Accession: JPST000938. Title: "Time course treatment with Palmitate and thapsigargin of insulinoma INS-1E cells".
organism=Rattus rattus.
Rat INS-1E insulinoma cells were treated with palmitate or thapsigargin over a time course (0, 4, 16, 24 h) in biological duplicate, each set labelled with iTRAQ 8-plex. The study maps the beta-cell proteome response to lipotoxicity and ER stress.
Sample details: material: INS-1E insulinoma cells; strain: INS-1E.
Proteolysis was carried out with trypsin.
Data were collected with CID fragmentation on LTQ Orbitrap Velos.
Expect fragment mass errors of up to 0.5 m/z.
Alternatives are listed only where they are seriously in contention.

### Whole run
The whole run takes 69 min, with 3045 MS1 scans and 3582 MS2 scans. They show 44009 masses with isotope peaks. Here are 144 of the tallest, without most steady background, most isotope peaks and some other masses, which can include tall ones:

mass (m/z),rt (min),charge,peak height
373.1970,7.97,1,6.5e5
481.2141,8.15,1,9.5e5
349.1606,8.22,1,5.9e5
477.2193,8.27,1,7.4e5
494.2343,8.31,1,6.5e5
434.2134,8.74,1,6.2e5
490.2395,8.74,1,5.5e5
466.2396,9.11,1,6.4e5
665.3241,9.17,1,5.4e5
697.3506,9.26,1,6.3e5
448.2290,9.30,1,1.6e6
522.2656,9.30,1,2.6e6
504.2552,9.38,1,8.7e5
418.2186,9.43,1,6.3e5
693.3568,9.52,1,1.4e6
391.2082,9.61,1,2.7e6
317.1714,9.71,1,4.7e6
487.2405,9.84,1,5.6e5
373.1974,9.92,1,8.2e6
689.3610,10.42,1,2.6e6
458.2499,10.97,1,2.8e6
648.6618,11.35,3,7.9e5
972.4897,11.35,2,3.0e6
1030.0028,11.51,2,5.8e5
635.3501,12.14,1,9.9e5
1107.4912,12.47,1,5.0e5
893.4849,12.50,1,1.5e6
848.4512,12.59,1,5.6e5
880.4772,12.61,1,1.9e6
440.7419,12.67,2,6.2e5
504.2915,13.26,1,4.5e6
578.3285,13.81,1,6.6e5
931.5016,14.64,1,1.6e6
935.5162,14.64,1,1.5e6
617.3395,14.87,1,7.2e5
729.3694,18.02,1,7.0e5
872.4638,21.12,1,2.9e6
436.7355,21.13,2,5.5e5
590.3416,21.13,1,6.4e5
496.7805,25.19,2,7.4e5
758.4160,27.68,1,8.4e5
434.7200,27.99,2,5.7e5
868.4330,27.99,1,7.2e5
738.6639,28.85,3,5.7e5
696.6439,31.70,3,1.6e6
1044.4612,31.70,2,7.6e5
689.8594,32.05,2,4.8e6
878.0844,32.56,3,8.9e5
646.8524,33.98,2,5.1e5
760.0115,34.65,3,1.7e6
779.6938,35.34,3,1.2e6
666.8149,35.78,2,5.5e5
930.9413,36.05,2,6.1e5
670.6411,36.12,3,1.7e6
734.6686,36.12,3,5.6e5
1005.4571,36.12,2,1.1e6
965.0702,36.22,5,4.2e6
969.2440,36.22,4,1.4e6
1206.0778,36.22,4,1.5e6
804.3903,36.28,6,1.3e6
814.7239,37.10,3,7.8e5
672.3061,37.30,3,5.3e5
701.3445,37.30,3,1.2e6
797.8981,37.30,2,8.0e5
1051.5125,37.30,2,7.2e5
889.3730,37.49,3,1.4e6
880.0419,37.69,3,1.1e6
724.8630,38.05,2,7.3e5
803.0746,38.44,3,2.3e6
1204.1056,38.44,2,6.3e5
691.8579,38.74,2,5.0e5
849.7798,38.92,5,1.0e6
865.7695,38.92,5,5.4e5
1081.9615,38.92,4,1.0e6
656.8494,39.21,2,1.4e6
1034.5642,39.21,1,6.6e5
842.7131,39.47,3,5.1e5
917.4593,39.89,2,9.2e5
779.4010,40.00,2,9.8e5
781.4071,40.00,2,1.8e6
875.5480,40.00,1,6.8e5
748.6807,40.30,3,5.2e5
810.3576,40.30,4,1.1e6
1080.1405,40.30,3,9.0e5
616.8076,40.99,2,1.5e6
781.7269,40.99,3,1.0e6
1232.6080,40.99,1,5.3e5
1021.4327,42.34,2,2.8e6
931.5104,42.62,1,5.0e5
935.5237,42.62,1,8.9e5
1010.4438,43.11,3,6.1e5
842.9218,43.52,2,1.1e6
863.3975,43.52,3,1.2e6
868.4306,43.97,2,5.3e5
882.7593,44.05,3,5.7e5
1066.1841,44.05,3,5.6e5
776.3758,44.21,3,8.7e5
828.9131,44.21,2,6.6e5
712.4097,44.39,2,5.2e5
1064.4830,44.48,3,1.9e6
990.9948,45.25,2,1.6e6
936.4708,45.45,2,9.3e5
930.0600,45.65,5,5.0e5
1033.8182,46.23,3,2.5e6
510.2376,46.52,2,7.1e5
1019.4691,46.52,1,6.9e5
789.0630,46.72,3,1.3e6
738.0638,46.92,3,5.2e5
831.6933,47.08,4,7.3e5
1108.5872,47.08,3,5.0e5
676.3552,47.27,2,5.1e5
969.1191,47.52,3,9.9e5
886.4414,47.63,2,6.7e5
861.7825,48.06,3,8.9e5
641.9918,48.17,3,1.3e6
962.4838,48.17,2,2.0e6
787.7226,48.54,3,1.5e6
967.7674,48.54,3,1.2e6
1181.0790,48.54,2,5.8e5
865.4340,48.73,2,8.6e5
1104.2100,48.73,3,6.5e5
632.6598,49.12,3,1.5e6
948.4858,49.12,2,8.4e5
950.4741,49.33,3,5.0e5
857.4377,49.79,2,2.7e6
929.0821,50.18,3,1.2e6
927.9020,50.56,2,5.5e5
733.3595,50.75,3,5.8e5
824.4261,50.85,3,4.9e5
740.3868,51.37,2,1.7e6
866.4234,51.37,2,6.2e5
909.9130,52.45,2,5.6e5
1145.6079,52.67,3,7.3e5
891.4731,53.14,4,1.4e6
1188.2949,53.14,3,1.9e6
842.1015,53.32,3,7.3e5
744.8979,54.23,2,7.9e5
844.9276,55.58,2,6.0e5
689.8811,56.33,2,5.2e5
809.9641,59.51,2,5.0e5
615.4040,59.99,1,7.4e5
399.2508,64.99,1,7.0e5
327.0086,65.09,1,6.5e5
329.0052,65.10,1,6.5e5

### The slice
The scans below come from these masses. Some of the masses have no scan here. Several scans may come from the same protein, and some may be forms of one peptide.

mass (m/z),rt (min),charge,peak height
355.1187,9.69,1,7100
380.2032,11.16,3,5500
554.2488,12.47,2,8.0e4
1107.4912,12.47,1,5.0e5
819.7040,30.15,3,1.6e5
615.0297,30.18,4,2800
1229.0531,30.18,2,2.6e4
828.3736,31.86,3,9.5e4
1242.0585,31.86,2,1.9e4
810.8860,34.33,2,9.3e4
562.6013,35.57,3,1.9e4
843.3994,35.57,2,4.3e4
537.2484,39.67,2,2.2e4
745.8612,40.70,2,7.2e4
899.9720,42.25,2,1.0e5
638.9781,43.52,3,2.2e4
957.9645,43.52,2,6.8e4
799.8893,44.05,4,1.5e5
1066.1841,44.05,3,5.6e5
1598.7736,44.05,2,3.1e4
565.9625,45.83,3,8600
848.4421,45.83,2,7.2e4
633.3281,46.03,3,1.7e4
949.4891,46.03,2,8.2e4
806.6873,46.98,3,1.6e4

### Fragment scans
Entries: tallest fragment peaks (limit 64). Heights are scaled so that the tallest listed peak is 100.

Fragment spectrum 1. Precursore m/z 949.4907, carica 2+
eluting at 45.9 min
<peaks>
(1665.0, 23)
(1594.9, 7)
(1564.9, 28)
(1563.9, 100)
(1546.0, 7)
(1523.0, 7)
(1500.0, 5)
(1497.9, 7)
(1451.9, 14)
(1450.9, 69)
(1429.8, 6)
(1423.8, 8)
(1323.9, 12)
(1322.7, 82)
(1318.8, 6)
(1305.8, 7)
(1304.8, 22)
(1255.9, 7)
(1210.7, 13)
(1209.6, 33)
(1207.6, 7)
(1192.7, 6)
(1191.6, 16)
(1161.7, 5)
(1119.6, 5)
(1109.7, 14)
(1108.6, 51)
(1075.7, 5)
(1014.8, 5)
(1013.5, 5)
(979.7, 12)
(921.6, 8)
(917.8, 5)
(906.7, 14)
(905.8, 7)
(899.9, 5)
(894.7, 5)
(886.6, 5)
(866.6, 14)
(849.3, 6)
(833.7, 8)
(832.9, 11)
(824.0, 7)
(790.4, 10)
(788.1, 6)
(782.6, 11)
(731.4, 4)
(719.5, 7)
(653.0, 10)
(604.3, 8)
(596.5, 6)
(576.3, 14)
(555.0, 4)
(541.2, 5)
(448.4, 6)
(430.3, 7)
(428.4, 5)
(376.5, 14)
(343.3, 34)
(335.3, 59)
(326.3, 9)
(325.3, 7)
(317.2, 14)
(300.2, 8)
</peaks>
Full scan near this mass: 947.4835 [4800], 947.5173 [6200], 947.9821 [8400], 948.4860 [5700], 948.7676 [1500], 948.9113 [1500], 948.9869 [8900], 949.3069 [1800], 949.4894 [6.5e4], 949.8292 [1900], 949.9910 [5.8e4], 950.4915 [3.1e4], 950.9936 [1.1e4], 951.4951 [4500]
Fragment matches: 335.3 y3 | 448.4 y4 | 576.3 y5 | 790.4 y7 | 1423.8 y12 | 1523.0 y13 | 376.5 b1 | 604.3 b3 | 719.5 b4 | 866.6 b5 | 979.7 b6 | 1108.6 b7 | 1209.6 b8 | 1322.7 b9 | 1450.9 b10 | 1563.9 b11 | 1665.0 b12 | 317.2 y3-H2O | 430.3 y4-H2O | 1014.8 y9-H2O | 1161.7 y10-H2O | 1191.6 b8-H2O | 1304.8 b9-H2O | 1546.0 b11-H2O | 1109.7 b7 13C | 1192.7 b8-H2O 13C | 1210.7 b8 13C | 1305.8 b9-H2O 13C | 1323.9 b9 13C | 1451.9 b10 13C | 1564.9 b11 13C
Hits:
1. (+304.21)-AVEDM(+15.99)LETLQITQS, 0.99
Source protein: ER membrane protein complex subunit 2 (Emc2, B0BNG0, Rattus norvegicus)

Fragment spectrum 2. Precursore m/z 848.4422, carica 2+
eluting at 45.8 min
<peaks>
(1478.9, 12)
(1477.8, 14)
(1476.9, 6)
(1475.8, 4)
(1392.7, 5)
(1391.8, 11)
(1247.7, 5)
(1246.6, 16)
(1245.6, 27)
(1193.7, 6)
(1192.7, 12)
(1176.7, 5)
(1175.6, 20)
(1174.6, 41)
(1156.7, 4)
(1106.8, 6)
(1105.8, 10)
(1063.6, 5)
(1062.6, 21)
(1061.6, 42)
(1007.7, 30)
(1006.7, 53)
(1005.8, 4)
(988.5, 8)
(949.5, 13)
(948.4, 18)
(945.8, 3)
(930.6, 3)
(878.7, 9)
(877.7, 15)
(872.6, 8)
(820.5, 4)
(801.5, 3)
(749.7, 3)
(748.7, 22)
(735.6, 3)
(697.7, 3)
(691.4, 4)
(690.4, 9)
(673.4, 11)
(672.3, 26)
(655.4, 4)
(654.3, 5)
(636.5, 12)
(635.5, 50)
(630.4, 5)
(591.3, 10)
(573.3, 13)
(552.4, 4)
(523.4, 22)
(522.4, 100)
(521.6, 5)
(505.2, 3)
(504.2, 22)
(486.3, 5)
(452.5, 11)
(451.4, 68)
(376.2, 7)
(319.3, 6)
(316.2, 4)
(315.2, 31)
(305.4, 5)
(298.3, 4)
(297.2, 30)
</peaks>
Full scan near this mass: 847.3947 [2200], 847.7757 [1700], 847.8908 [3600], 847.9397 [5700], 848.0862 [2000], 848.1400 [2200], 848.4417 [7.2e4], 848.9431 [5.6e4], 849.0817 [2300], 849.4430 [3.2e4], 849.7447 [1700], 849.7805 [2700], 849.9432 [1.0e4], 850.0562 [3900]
Fragment matches: 451.4 y1 | 522.4 y2 | 635.5 y3 | 748.7 y4 | 877.7 y5 | 1006.7 y6 | 1105.8 y7 | 1192.7 y8 | 319.3 b2 | 376.2 b3 | 504.2 b4 | 591.3 b5 | 690.4 b6 | 948.4 b8 | 1061.6 b9 | 1174.6 b10 | 1245.6 b11 | 486.3 b4-H2O | 573.3 b5-H2O | 672.3 b6-H2O | 801.5 b7-H2O | 1156.7 b10-H2O | 452.5 y1 13C | 505.2 b4 13C | 523.4 y2 13C | 636.5 y3 13C | 673.4 b6-H2O 13C | 691.4 b6 13C | 749.7 y4 13C | 878.7 y5 13C | 949.5 b8 13C | 1007.7 y6 13C | 1062.6 b9 13C | 1106.8 y7 13C | 1175.6 b10 13C | 1193.7 y8 13C | 1246.6 b11 13C
Hits:
1. (+42.01)-M(+15.99)EGQSVEELLAK(+304.21), 0.99
Source protein: Ribosome biogenesis regulatory protein homolog (Rrs1, A1A5P2, Rattus norvegicus)

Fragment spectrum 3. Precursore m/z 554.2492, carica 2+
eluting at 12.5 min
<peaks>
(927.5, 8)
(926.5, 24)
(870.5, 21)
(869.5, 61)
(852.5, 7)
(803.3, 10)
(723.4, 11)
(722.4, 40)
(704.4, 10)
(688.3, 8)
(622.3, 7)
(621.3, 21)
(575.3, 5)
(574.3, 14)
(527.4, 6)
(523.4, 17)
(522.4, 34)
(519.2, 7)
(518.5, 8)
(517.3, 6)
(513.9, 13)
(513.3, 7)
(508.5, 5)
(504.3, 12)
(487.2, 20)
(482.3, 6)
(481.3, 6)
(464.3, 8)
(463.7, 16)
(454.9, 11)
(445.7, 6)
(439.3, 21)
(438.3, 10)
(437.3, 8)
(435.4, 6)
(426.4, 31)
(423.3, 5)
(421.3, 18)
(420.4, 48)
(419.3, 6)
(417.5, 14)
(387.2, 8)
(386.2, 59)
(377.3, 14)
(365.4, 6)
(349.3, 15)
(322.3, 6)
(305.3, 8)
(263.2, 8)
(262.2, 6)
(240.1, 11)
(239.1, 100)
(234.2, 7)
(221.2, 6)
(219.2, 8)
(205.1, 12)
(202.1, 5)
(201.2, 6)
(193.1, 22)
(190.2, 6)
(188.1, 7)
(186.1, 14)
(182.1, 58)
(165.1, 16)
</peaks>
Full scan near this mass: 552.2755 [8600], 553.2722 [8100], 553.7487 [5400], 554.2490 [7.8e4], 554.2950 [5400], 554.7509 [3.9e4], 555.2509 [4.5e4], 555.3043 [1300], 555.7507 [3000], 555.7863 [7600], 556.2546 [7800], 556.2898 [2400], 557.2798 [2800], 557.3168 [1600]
Fragment matches: 182.1 y1 | 239.1 y2 | 386.2 y3 | 487.2 y4 | 574.3 y5 | 688.3 y6 | 420.4 b1 | 621.3 b3 | 722.4 b4 | 869.5 b5 | 926.5 b6 | 165.1 y1-NH3 | 221.2 y2-H2O | 517.3 b2-NH3 | 704.4 b4-H2O | 852.5 b5-NH3 | 387.2 y3 13C | 421.3 b1 13C | 575.3 y5 13C | 622.3 b3 13C | 723.4 b4 13C | 870.5 b5 13C | 927.5 b6 13C
Hits:
1. (+304.21)-DNSTM(+15.99)GY, 0.99
Source protein: Heat shock protein HSP 90-beta (Hsp90ab1, P34058, Rattus norvegicus) (or a close relative)

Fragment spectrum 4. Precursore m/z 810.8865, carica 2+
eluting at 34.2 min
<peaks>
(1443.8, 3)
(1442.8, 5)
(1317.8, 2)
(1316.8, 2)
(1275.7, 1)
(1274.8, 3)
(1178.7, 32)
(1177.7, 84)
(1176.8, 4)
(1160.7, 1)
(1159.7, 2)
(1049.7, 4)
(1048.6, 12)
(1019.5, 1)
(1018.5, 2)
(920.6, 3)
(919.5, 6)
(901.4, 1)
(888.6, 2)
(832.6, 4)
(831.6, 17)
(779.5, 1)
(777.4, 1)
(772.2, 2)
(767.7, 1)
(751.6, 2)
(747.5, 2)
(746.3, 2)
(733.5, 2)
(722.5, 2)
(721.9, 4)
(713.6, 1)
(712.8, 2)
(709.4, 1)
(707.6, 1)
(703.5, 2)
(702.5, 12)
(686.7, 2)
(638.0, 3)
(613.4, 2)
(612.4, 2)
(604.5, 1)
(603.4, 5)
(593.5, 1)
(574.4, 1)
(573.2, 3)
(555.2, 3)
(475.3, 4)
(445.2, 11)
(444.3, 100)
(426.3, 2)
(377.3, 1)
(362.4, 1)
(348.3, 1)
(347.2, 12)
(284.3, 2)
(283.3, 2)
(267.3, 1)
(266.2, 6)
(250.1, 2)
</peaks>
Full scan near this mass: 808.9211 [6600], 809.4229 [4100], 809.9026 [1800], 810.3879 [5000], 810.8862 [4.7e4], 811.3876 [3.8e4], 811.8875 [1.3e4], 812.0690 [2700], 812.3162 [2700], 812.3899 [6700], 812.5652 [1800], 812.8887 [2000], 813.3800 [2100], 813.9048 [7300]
Fragment matches: 347.2 y3 | 444.3 y4 | 573.2 y5 | 919.5 y8 | 475.3 b2 | 603.4 b3 | 702.5 b4 | 831.6 b5 | 888.6 b6 | 1048.6 b7 | 1177.7 b8 | 1274.8 b9 | 1442.8 b11 | 555.2 y5-H2O | 1159.7 b8-H2O | 445.2 y4 13C | 604.5 b3 13C | 703.5 b4 13C | 832.6 b5 13C | 920.6 y8 13C | 1049.7 b7 13C | 1178.7 b8 13C | 1275.7 b9 13C | 1443.8 b11 13C
Hits:
1. (+304.21)-GLQVEGC(+57.02)EPPAC(+57.02), 0.99
Source protein: Thimet oligopeptidase (Thop1, P24155, Rattus norvegicus)

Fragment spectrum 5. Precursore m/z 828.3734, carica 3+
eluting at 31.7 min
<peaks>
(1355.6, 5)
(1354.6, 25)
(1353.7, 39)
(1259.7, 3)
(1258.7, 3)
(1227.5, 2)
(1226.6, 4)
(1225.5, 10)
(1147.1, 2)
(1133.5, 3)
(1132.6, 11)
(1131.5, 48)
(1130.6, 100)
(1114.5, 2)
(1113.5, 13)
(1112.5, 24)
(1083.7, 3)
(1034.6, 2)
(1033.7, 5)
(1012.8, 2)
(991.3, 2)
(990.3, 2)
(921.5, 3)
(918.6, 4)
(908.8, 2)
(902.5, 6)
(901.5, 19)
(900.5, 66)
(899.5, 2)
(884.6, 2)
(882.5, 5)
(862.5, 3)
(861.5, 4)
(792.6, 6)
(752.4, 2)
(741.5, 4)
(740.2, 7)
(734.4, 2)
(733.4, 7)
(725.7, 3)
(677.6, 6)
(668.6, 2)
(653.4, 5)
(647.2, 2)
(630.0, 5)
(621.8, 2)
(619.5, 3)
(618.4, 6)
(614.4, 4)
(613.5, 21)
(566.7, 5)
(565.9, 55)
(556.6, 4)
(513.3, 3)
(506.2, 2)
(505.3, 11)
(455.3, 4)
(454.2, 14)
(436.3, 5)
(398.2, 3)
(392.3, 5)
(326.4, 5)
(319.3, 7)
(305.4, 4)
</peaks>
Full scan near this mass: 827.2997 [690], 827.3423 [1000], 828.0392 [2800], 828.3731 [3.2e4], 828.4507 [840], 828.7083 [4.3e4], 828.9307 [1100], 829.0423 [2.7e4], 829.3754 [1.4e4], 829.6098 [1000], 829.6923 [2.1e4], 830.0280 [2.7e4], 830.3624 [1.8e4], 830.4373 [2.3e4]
Fragment matches: 319.3 y3 | 505.3 y5 | 618.4 y6 | 733.4 y7 | 861.5 y8 | 918.6 y9 | 1130.6 y11 | 565.9 y11(2+) | 1258.7 y12 | 630.0 y12(2+) | 792.6 y15(2+) | 392.3 b1 | 653.4 b3 | 900.5 b5 | 1112.5 b7 | 1225.5 b8 | 613.5 b8(2+) | 1353.7 b9 | 882.5 b5-H2O | 506.2 y5 13C | 619.5 y6 13C | 734.4 y7 13C | 862.5 y8 13C | 1113.5 b7 13C | 1131.5 y11 13C | 1226.6 b8 13C | 1259.7 y12 13C | 1354.6 b9 13C
Hits:
1. (+304.21)-STC(+57.02)SC(+57.02)PDLQPN(+0.98)GQDLGESGR, 0.95
Source protein: Nardilysin (Nrdc, P47245, Rattus norvegicus)

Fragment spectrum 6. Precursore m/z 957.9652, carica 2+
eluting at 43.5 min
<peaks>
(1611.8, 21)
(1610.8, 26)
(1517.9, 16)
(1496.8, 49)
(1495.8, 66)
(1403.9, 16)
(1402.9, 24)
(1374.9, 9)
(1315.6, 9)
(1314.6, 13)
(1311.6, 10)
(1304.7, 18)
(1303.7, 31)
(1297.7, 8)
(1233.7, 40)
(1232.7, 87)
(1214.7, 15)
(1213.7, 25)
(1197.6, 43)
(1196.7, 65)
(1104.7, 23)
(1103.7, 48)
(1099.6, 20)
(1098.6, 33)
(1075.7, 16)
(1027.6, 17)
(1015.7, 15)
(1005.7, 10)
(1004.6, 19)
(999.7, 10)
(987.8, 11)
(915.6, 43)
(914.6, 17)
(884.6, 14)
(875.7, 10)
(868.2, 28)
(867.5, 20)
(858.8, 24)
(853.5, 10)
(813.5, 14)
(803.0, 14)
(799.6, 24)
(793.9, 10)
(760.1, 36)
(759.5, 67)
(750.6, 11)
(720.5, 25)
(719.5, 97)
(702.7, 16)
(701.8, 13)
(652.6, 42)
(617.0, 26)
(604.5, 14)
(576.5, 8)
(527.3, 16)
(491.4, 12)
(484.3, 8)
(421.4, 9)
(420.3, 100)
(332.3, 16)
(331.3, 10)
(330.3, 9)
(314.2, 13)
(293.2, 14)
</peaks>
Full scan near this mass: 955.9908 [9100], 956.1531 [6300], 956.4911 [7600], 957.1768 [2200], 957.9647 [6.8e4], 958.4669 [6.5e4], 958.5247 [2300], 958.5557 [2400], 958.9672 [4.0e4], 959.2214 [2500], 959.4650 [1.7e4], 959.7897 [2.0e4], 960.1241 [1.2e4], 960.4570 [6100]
Fragment matches: 1196.7 y10 | 1311.6 y11 | 1495.8 y13 | 420.3 b1 | 491.4 b2 | 604.5 b3 | 719.5 b4 | 875.7 b5 | 1004.6 b6 | 1103.7 b7 | 1232.7 b8 | 617.0 b8(2+) | 1303.7 b9 | 652.6 b9(2+) | 1402.9 b10 | 1517.9 b11 | 759.5 b11(2+) | 803.0 b12(2+) | 867.5 b13(2+) | 293.2 y2-H2O | 576.5 a3 | 1374.9 a10 | 421.4 b1 13C | 720.5 b4 13C | 1005.7 b6 13C | 1104.7 b7 13C | 1197.6 y10 13C | 1233.7 b8 13C | 1304.7 b9 13C | 1403.9 b10 13C | 1496.8 y13 13C
Hits:
1. (+304.21)-DAIDREVEAVDSEY, 0.99
Source protein: Nardilysin (Nrdc, P47245, Rattus norvegicus)

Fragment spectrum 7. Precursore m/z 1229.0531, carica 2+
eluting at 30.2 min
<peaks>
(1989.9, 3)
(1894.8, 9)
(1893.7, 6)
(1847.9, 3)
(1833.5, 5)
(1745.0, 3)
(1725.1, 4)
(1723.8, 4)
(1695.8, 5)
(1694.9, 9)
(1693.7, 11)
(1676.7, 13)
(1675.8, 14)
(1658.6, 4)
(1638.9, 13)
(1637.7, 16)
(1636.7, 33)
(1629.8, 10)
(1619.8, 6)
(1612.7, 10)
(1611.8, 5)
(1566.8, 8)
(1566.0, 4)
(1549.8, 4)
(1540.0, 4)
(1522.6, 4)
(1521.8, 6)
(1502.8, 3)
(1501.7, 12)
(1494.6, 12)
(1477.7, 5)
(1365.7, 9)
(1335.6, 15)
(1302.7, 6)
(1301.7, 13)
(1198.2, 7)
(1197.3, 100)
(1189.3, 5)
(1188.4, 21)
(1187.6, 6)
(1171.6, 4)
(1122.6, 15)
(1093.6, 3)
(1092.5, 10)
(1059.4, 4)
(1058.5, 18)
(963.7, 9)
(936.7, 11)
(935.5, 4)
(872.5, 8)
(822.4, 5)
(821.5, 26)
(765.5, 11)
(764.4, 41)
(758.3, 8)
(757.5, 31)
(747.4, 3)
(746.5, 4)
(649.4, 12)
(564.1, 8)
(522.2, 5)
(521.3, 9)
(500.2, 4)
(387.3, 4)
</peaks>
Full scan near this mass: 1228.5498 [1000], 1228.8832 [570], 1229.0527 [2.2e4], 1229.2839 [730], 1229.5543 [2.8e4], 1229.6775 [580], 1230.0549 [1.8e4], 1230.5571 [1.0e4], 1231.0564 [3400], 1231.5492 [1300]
Fragment matches: 821.5 y7 | 1122.6 y10 | 1365.7 y12 | 1494.6 y13 | 1693.7 y15 | 521.3 b2 | 649.4 b3 | 764.4 b4 | 1092.5 b7 | 1335.6 b9 | 1521.8 b11 | 1636.7 b12 | 1723.8 b13 | 1893.7 b15 | 1477.7 y13-NH3 | 1675.8 y15-H2O | 746.5 b4-H2O | 1619.8 b12-NH3 | 1989.9 b16-NH3 | 935.5 a6 | 765.5 b4 13C | 822.4 y7 13C | 1093.6 b7 13C | 1522.6 b11 13C | 1637.7 b12 13C | 1676.7 y15-H2O 13C
Hits:
1. (+304.21)-SEQDQAENEGEDSAVLM(+15.99)ER, 0.99
Source protein: Eukaryotic translation initiation factor 3 subunit C (Eif3c, B5DFC8, Rattus norvegicus)

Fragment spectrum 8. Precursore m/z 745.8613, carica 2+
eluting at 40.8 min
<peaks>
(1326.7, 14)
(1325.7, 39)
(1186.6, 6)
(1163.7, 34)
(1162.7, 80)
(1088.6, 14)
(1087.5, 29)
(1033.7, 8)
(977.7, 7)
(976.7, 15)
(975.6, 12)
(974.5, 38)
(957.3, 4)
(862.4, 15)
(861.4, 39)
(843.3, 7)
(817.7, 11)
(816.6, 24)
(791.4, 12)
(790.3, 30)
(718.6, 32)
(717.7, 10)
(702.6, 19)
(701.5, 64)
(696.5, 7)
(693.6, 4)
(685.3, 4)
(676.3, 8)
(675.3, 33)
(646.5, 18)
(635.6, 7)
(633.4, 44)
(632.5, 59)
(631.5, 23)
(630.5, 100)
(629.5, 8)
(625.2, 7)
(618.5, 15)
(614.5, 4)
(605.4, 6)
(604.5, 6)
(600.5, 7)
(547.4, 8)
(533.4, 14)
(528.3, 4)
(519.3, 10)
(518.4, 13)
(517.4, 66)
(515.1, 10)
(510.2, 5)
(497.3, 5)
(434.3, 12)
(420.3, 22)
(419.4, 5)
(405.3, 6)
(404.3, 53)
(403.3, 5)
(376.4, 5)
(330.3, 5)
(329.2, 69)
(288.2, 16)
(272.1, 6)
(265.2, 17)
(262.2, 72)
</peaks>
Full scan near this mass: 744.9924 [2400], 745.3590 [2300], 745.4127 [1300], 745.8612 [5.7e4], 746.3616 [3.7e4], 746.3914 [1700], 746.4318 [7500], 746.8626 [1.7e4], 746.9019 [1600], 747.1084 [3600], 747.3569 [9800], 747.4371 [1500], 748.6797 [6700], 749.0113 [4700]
Fragment matches: 329.2 y2 | 675.3 y5 | 790.3 y6 | 861.4 y7 | 974.5 y8 | 1087.5 y9 | 404.3 b1 | 517.4 b2 | 630.5 b3 | 701.5 b4 | 816.6 b5 | 976.7 b6 | 1033.7 b7 | 1162.7 b8 | 1325.7 b9 | 497.3 y4-H2O | 843.3 y7-H2O | 376.4 a1 | 405.3 b1 13C | 518.4 b2 13C | 631.5 b3 13C | 676.3 y5 13C | 702.6 b4 13C | 791.4 y6 13C | 817.7 b5 13C | 862.4 y7 13C | 975.6 y8 13C | 977.7 b6 13C | 1088.6 y9 13C | 1163.7 b8 13C | 1326.7 b9 13C
Hits:
1. (+304.21)-VIIADC(+57.02)GEYM(+15.99), 0.99
Source protein: Peptidyl-prolyl cis-trans isomerase E (Ppie, A0ABK0M019, Rattus norvegicus)

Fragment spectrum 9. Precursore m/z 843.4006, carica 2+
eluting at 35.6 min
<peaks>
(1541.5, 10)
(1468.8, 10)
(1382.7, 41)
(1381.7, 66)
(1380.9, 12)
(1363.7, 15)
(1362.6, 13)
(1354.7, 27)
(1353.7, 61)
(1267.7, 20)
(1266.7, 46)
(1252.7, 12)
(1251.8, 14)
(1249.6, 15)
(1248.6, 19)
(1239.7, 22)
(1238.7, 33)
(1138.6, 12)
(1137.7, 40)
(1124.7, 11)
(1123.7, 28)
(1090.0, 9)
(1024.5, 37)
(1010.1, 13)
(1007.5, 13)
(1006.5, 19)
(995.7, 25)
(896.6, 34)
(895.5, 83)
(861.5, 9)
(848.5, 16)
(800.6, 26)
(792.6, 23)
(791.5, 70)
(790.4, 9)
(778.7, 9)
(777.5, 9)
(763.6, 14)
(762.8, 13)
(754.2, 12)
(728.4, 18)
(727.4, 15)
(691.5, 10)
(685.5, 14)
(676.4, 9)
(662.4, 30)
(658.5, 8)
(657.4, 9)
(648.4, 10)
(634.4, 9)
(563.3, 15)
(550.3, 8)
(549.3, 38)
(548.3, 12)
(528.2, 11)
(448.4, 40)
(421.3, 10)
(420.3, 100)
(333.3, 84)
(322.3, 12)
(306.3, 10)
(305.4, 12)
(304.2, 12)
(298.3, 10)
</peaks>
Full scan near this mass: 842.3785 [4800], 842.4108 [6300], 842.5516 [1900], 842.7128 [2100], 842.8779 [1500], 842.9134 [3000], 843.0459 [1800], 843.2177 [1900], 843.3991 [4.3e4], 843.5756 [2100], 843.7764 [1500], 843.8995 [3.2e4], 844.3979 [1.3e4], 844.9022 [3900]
Fragment matches: 333.3 y3 | 448.4 y4 | 563.3 y5 | 691.5 y6 | 895.5 y8 | 1024.5 y9 | 1137.7 y10 | 1266.7 y11 | 420.3 b1 | 549.3 b2 | 662.4 b3 | 791.5 b4 | 848.5 b5 | 995.7 b6 | 1123.7 b7 | 1238.7 b8 | 1353.7 b9 | 1006.5 y9-H2O | 1248.6 y11-H2O | 634.4 a3 | 763.6 a4 | 421.3 b1 13C | 550.3 b2 13C | 792.6 b4 13C | 896.6 y8 13C | 1124.7 b7 13C | 1138.6 y10 13C | 1239.7 b8 13C | 1267.7 y11 13C | 1354.7 b9 13C
Hits:
1. (+304.21)-DELEGFQDDTGR, 0.99
Source protein: Formin homology 2 domain containing 3 (Fhod3, F1LRX2, Rattus norvegicus)

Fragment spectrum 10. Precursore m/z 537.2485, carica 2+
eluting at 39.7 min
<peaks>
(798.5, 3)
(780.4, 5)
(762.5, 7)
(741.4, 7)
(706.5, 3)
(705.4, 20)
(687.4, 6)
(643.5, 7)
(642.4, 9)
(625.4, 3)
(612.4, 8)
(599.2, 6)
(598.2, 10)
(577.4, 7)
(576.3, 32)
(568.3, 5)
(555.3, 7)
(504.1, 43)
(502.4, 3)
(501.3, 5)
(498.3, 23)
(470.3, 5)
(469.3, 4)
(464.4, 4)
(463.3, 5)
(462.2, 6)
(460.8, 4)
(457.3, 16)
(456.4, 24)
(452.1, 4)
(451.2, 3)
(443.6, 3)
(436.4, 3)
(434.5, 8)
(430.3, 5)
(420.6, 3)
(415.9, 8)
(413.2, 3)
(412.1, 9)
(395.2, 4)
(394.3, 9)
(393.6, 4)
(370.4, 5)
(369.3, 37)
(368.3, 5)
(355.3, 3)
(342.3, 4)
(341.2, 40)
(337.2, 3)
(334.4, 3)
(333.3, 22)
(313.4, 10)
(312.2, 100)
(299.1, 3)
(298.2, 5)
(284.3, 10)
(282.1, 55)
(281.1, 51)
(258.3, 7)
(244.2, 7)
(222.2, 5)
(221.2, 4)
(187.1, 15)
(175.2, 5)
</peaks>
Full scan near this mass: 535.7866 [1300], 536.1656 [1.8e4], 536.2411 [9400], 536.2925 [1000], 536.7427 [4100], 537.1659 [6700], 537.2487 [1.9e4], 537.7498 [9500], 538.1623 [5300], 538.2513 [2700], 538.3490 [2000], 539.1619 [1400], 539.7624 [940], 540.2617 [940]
Fragment matches: no assignments
Hits: unassigned

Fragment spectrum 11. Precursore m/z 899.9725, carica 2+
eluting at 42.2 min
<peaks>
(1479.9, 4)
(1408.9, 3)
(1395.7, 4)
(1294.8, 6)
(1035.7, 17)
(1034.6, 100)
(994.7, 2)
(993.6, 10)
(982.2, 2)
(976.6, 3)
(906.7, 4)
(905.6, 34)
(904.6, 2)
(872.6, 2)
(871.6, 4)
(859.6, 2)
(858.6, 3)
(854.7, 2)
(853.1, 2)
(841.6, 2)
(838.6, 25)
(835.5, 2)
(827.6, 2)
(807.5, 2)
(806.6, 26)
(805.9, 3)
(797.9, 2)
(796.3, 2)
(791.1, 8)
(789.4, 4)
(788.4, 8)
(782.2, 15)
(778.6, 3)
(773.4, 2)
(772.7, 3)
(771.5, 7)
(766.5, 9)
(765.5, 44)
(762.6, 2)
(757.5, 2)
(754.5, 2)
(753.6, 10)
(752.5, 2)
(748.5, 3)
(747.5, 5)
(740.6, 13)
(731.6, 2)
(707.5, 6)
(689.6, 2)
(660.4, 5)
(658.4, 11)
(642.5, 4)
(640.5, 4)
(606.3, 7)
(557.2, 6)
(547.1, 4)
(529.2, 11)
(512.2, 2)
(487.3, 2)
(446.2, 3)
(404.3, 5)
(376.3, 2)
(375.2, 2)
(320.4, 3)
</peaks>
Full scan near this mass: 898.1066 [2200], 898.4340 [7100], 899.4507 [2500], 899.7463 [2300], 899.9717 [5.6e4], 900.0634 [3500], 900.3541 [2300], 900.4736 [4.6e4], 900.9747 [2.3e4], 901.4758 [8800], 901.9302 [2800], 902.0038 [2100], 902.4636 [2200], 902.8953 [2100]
Fragment matches: 320.4 y3 | 765.5 y7 | 993.6 y9 | 1395.7 y13 | 404.3 b1 | 606.3 b3 | 707.5 b4 | 806.6 b5 | 905.6 b6 | 1034.6 b7 | 1294.8 b9 | 1408.9 b10 | 1479.9 b11 | 487.3 y5-H2O | 747.5 y7-H2O | 976.6 y9-NH3 | 788.4 b5-H2O | 778.6 a5 | 766.5 y7 13C | 789.4 b5-H2O 13C | 807.5 b5 13C | 906.7 b6 13C | 994.7 y9 13C | 1035.7 b7 13C
Hits:
1. (+304.21)-VSDTVVEPYNATLS, 0.99
Source protein: Tubulin beta-5 chain (Tubb5, P69897, Rattus norvegicus) (or a close relative)

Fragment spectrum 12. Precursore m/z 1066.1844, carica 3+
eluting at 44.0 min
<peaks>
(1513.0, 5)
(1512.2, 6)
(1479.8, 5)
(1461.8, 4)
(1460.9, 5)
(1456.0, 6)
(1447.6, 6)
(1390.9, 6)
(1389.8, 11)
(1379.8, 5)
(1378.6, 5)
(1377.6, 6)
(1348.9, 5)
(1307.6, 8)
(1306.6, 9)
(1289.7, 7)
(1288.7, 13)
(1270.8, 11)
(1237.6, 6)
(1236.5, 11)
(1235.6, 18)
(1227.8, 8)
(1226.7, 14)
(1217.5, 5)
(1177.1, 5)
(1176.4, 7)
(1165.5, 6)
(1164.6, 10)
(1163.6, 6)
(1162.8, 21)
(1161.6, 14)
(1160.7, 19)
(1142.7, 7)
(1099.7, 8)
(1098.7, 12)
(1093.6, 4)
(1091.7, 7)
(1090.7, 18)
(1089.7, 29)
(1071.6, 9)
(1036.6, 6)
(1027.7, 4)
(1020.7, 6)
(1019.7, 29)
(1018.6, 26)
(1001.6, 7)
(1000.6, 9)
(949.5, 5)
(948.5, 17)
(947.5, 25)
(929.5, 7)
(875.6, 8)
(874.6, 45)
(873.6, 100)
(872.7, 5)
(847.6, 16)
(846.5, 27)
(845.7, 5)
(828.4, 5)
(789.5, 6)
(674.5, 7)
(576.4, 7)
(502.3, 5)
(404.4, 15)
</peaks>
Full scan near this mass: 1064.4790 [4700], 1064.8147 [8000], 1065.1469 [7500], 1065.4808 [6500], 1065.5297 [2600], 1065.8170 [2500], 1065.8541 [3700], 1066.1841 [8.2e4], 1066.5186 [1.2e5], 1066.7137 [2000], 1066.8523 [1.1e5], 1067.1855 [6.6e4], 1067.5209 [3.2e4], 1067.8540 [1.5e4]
Fragment matches: 502.3 y4 | 674.5 y6 | 789.5 y7 | 846.5 y8 | 947.5 y9 | 1018.6 y10 | 1089.7 y11 | 1160.7 y12 | 1288.7 y14 | 1162.8 y25(2+) | 404.4 b1 | 576.4 b3 | 873.6 b6 | 1027.7 b8 | 1098.7 b9 | 1226.7 b11 | 1389.8 b12 | 1460.9 b13 | 828.4 y8-H2O | 929.5 y9-H2O | 1000.6 y10-H2O | 1071.6 y11-H2O | 1142.7 y12-H2O | 1270.8 y14-H2O | 847.6 y8 13C | 874.6 b6 13C | 948.5 y9 13C | 1090.7 y11 13C | 1099.7 b9 13C | 1161.6 y12 13C | 1227.8 b11 13C | 1289.7 y14 13C | 1390.9 b12 13C | 1461.8 b13 13C
Hits:
1. (+304.21)-VGDSPIPGAGAYADDM(+15.99)AGAAAATGDGDTLLR, 0.99
Source protein: N(4)-(Beta-N-acetylglucosaminyl)-L-asparaginase (Aga, P30919, Rattus norvegicus)

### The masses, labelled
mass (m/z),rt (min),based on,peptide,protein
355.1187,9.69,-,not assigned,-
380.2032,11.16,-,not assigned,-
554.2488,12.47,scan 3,(+304.21)-DNSTM(+15.99)GY,Hsp90ab1 (or a close relative)
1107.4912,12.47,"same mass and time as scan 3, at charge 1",(+304.21)-DNSTM(+15.99)GY,Hsp90ab1 (or a close relative)
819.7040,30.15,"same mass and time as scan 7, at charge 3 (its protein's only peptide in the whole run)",(+304.21)-SEQDQAENEGEDSAVLM(+15.99)ER,Eif3c (rests on one peptide)
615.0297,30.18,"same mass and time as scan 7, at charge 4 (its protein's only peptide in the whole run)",(+304.21)-SEQDQAENEGEDSAVLM(+15.99)ER,Eif3c (rests on one peptide)
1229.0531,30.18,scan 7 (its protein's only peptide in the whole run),(+304.21)-SEQDQAENEGEDSAVLM(+15.99)ER,Eif3c (rests on one peptide)
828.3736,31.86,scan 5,(+304.21)-STC(+57.02)SC(+57.02)PDLQPN(+0.98)GQDLGESGR,Nrdc
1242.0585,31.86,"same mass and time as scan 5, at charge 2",(+304.21)-STC(+57.02)SC(+57.02)PDLQPN(+0.98)GQDLGESGR,Nrdc
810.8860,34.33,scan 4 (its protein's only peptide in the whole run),(+304.21)-GLQVEGC(+57.02)EPPAC(+57.02),Thop1 (rests on one peptide)
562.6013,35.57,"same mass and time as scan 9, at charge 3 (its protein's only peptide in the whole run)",(+304.21)-DELEGFQDDTGR,Fhod3 (rests on one peptide)
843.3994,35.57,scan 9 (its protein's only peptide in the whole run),(+304.21)-DELEGFQDDTGR,Fhod3 (rests on one peptide)
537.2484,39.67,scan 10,not assigned,-
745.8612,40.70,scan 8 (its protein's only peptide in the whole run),(+304.21)-VIIADC(+57.02)GEYM(+15.99),Ppie (rests on one peptide)
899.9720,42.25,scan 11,(+304.21)-VSDTVVEPYNATLS,Tubb5 (or a close relative)
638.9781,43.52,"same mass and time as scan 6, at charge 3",(+304.21)-DAIDREVEAVDSEY,Nrdc
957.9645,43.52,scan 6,(+304.21)-DAIDREVEAVDSEY,Nrdc
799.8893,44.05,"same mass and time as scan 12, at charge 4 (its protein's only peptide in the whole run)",(+304.21)-VGDSPIPGAGAYADDM(+15.99)AGAAAATGDGDTLLR,Aga (rests on one peptide)
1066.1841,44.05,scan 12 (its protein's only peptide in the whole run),(+304.21)-VGDSPIPGAGAYADDM(+15.99)AGAAAATGDGDTLLR,Aga (rests on one peptide)
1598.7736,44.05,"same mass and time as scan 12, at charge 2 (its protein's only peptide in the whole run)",(+304.21)-VGDSPIPGAGAYADDM(+15.99)AGAAAATGDGDTLLR,Aga (rests on one peptide)
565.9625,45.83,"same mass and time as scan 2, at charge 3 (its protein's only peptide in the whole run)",(+42.01)-M(+15.99)EGQSVEELLAK(+304.21),Rrs1 (rests on one peptide)
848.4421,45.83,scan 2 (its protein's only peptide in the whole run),(+42.01)-M(+15.99)EGQSVEELLAK(+304.21),Rrs1 (rests on one peptide)
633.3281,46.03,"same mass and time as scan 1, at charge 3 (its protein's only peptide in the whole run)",(+304.21)-AVEDM(+15.99)LETLQITQS,Emc2 (rests on one peptide)
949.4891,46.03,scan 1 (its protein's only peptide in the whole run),(+304.21)-AVEDM(+15.99)LETLQITQS,Emc2 (rests on one peptide)
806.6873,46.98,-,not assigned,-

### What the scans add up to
- Scans 5 and 6: 2 peptides of Nardilysin (Nrdc, P47245, Rattus norvegicus). These scans cover residues 57-76 and 313-326 of its 1161 residues.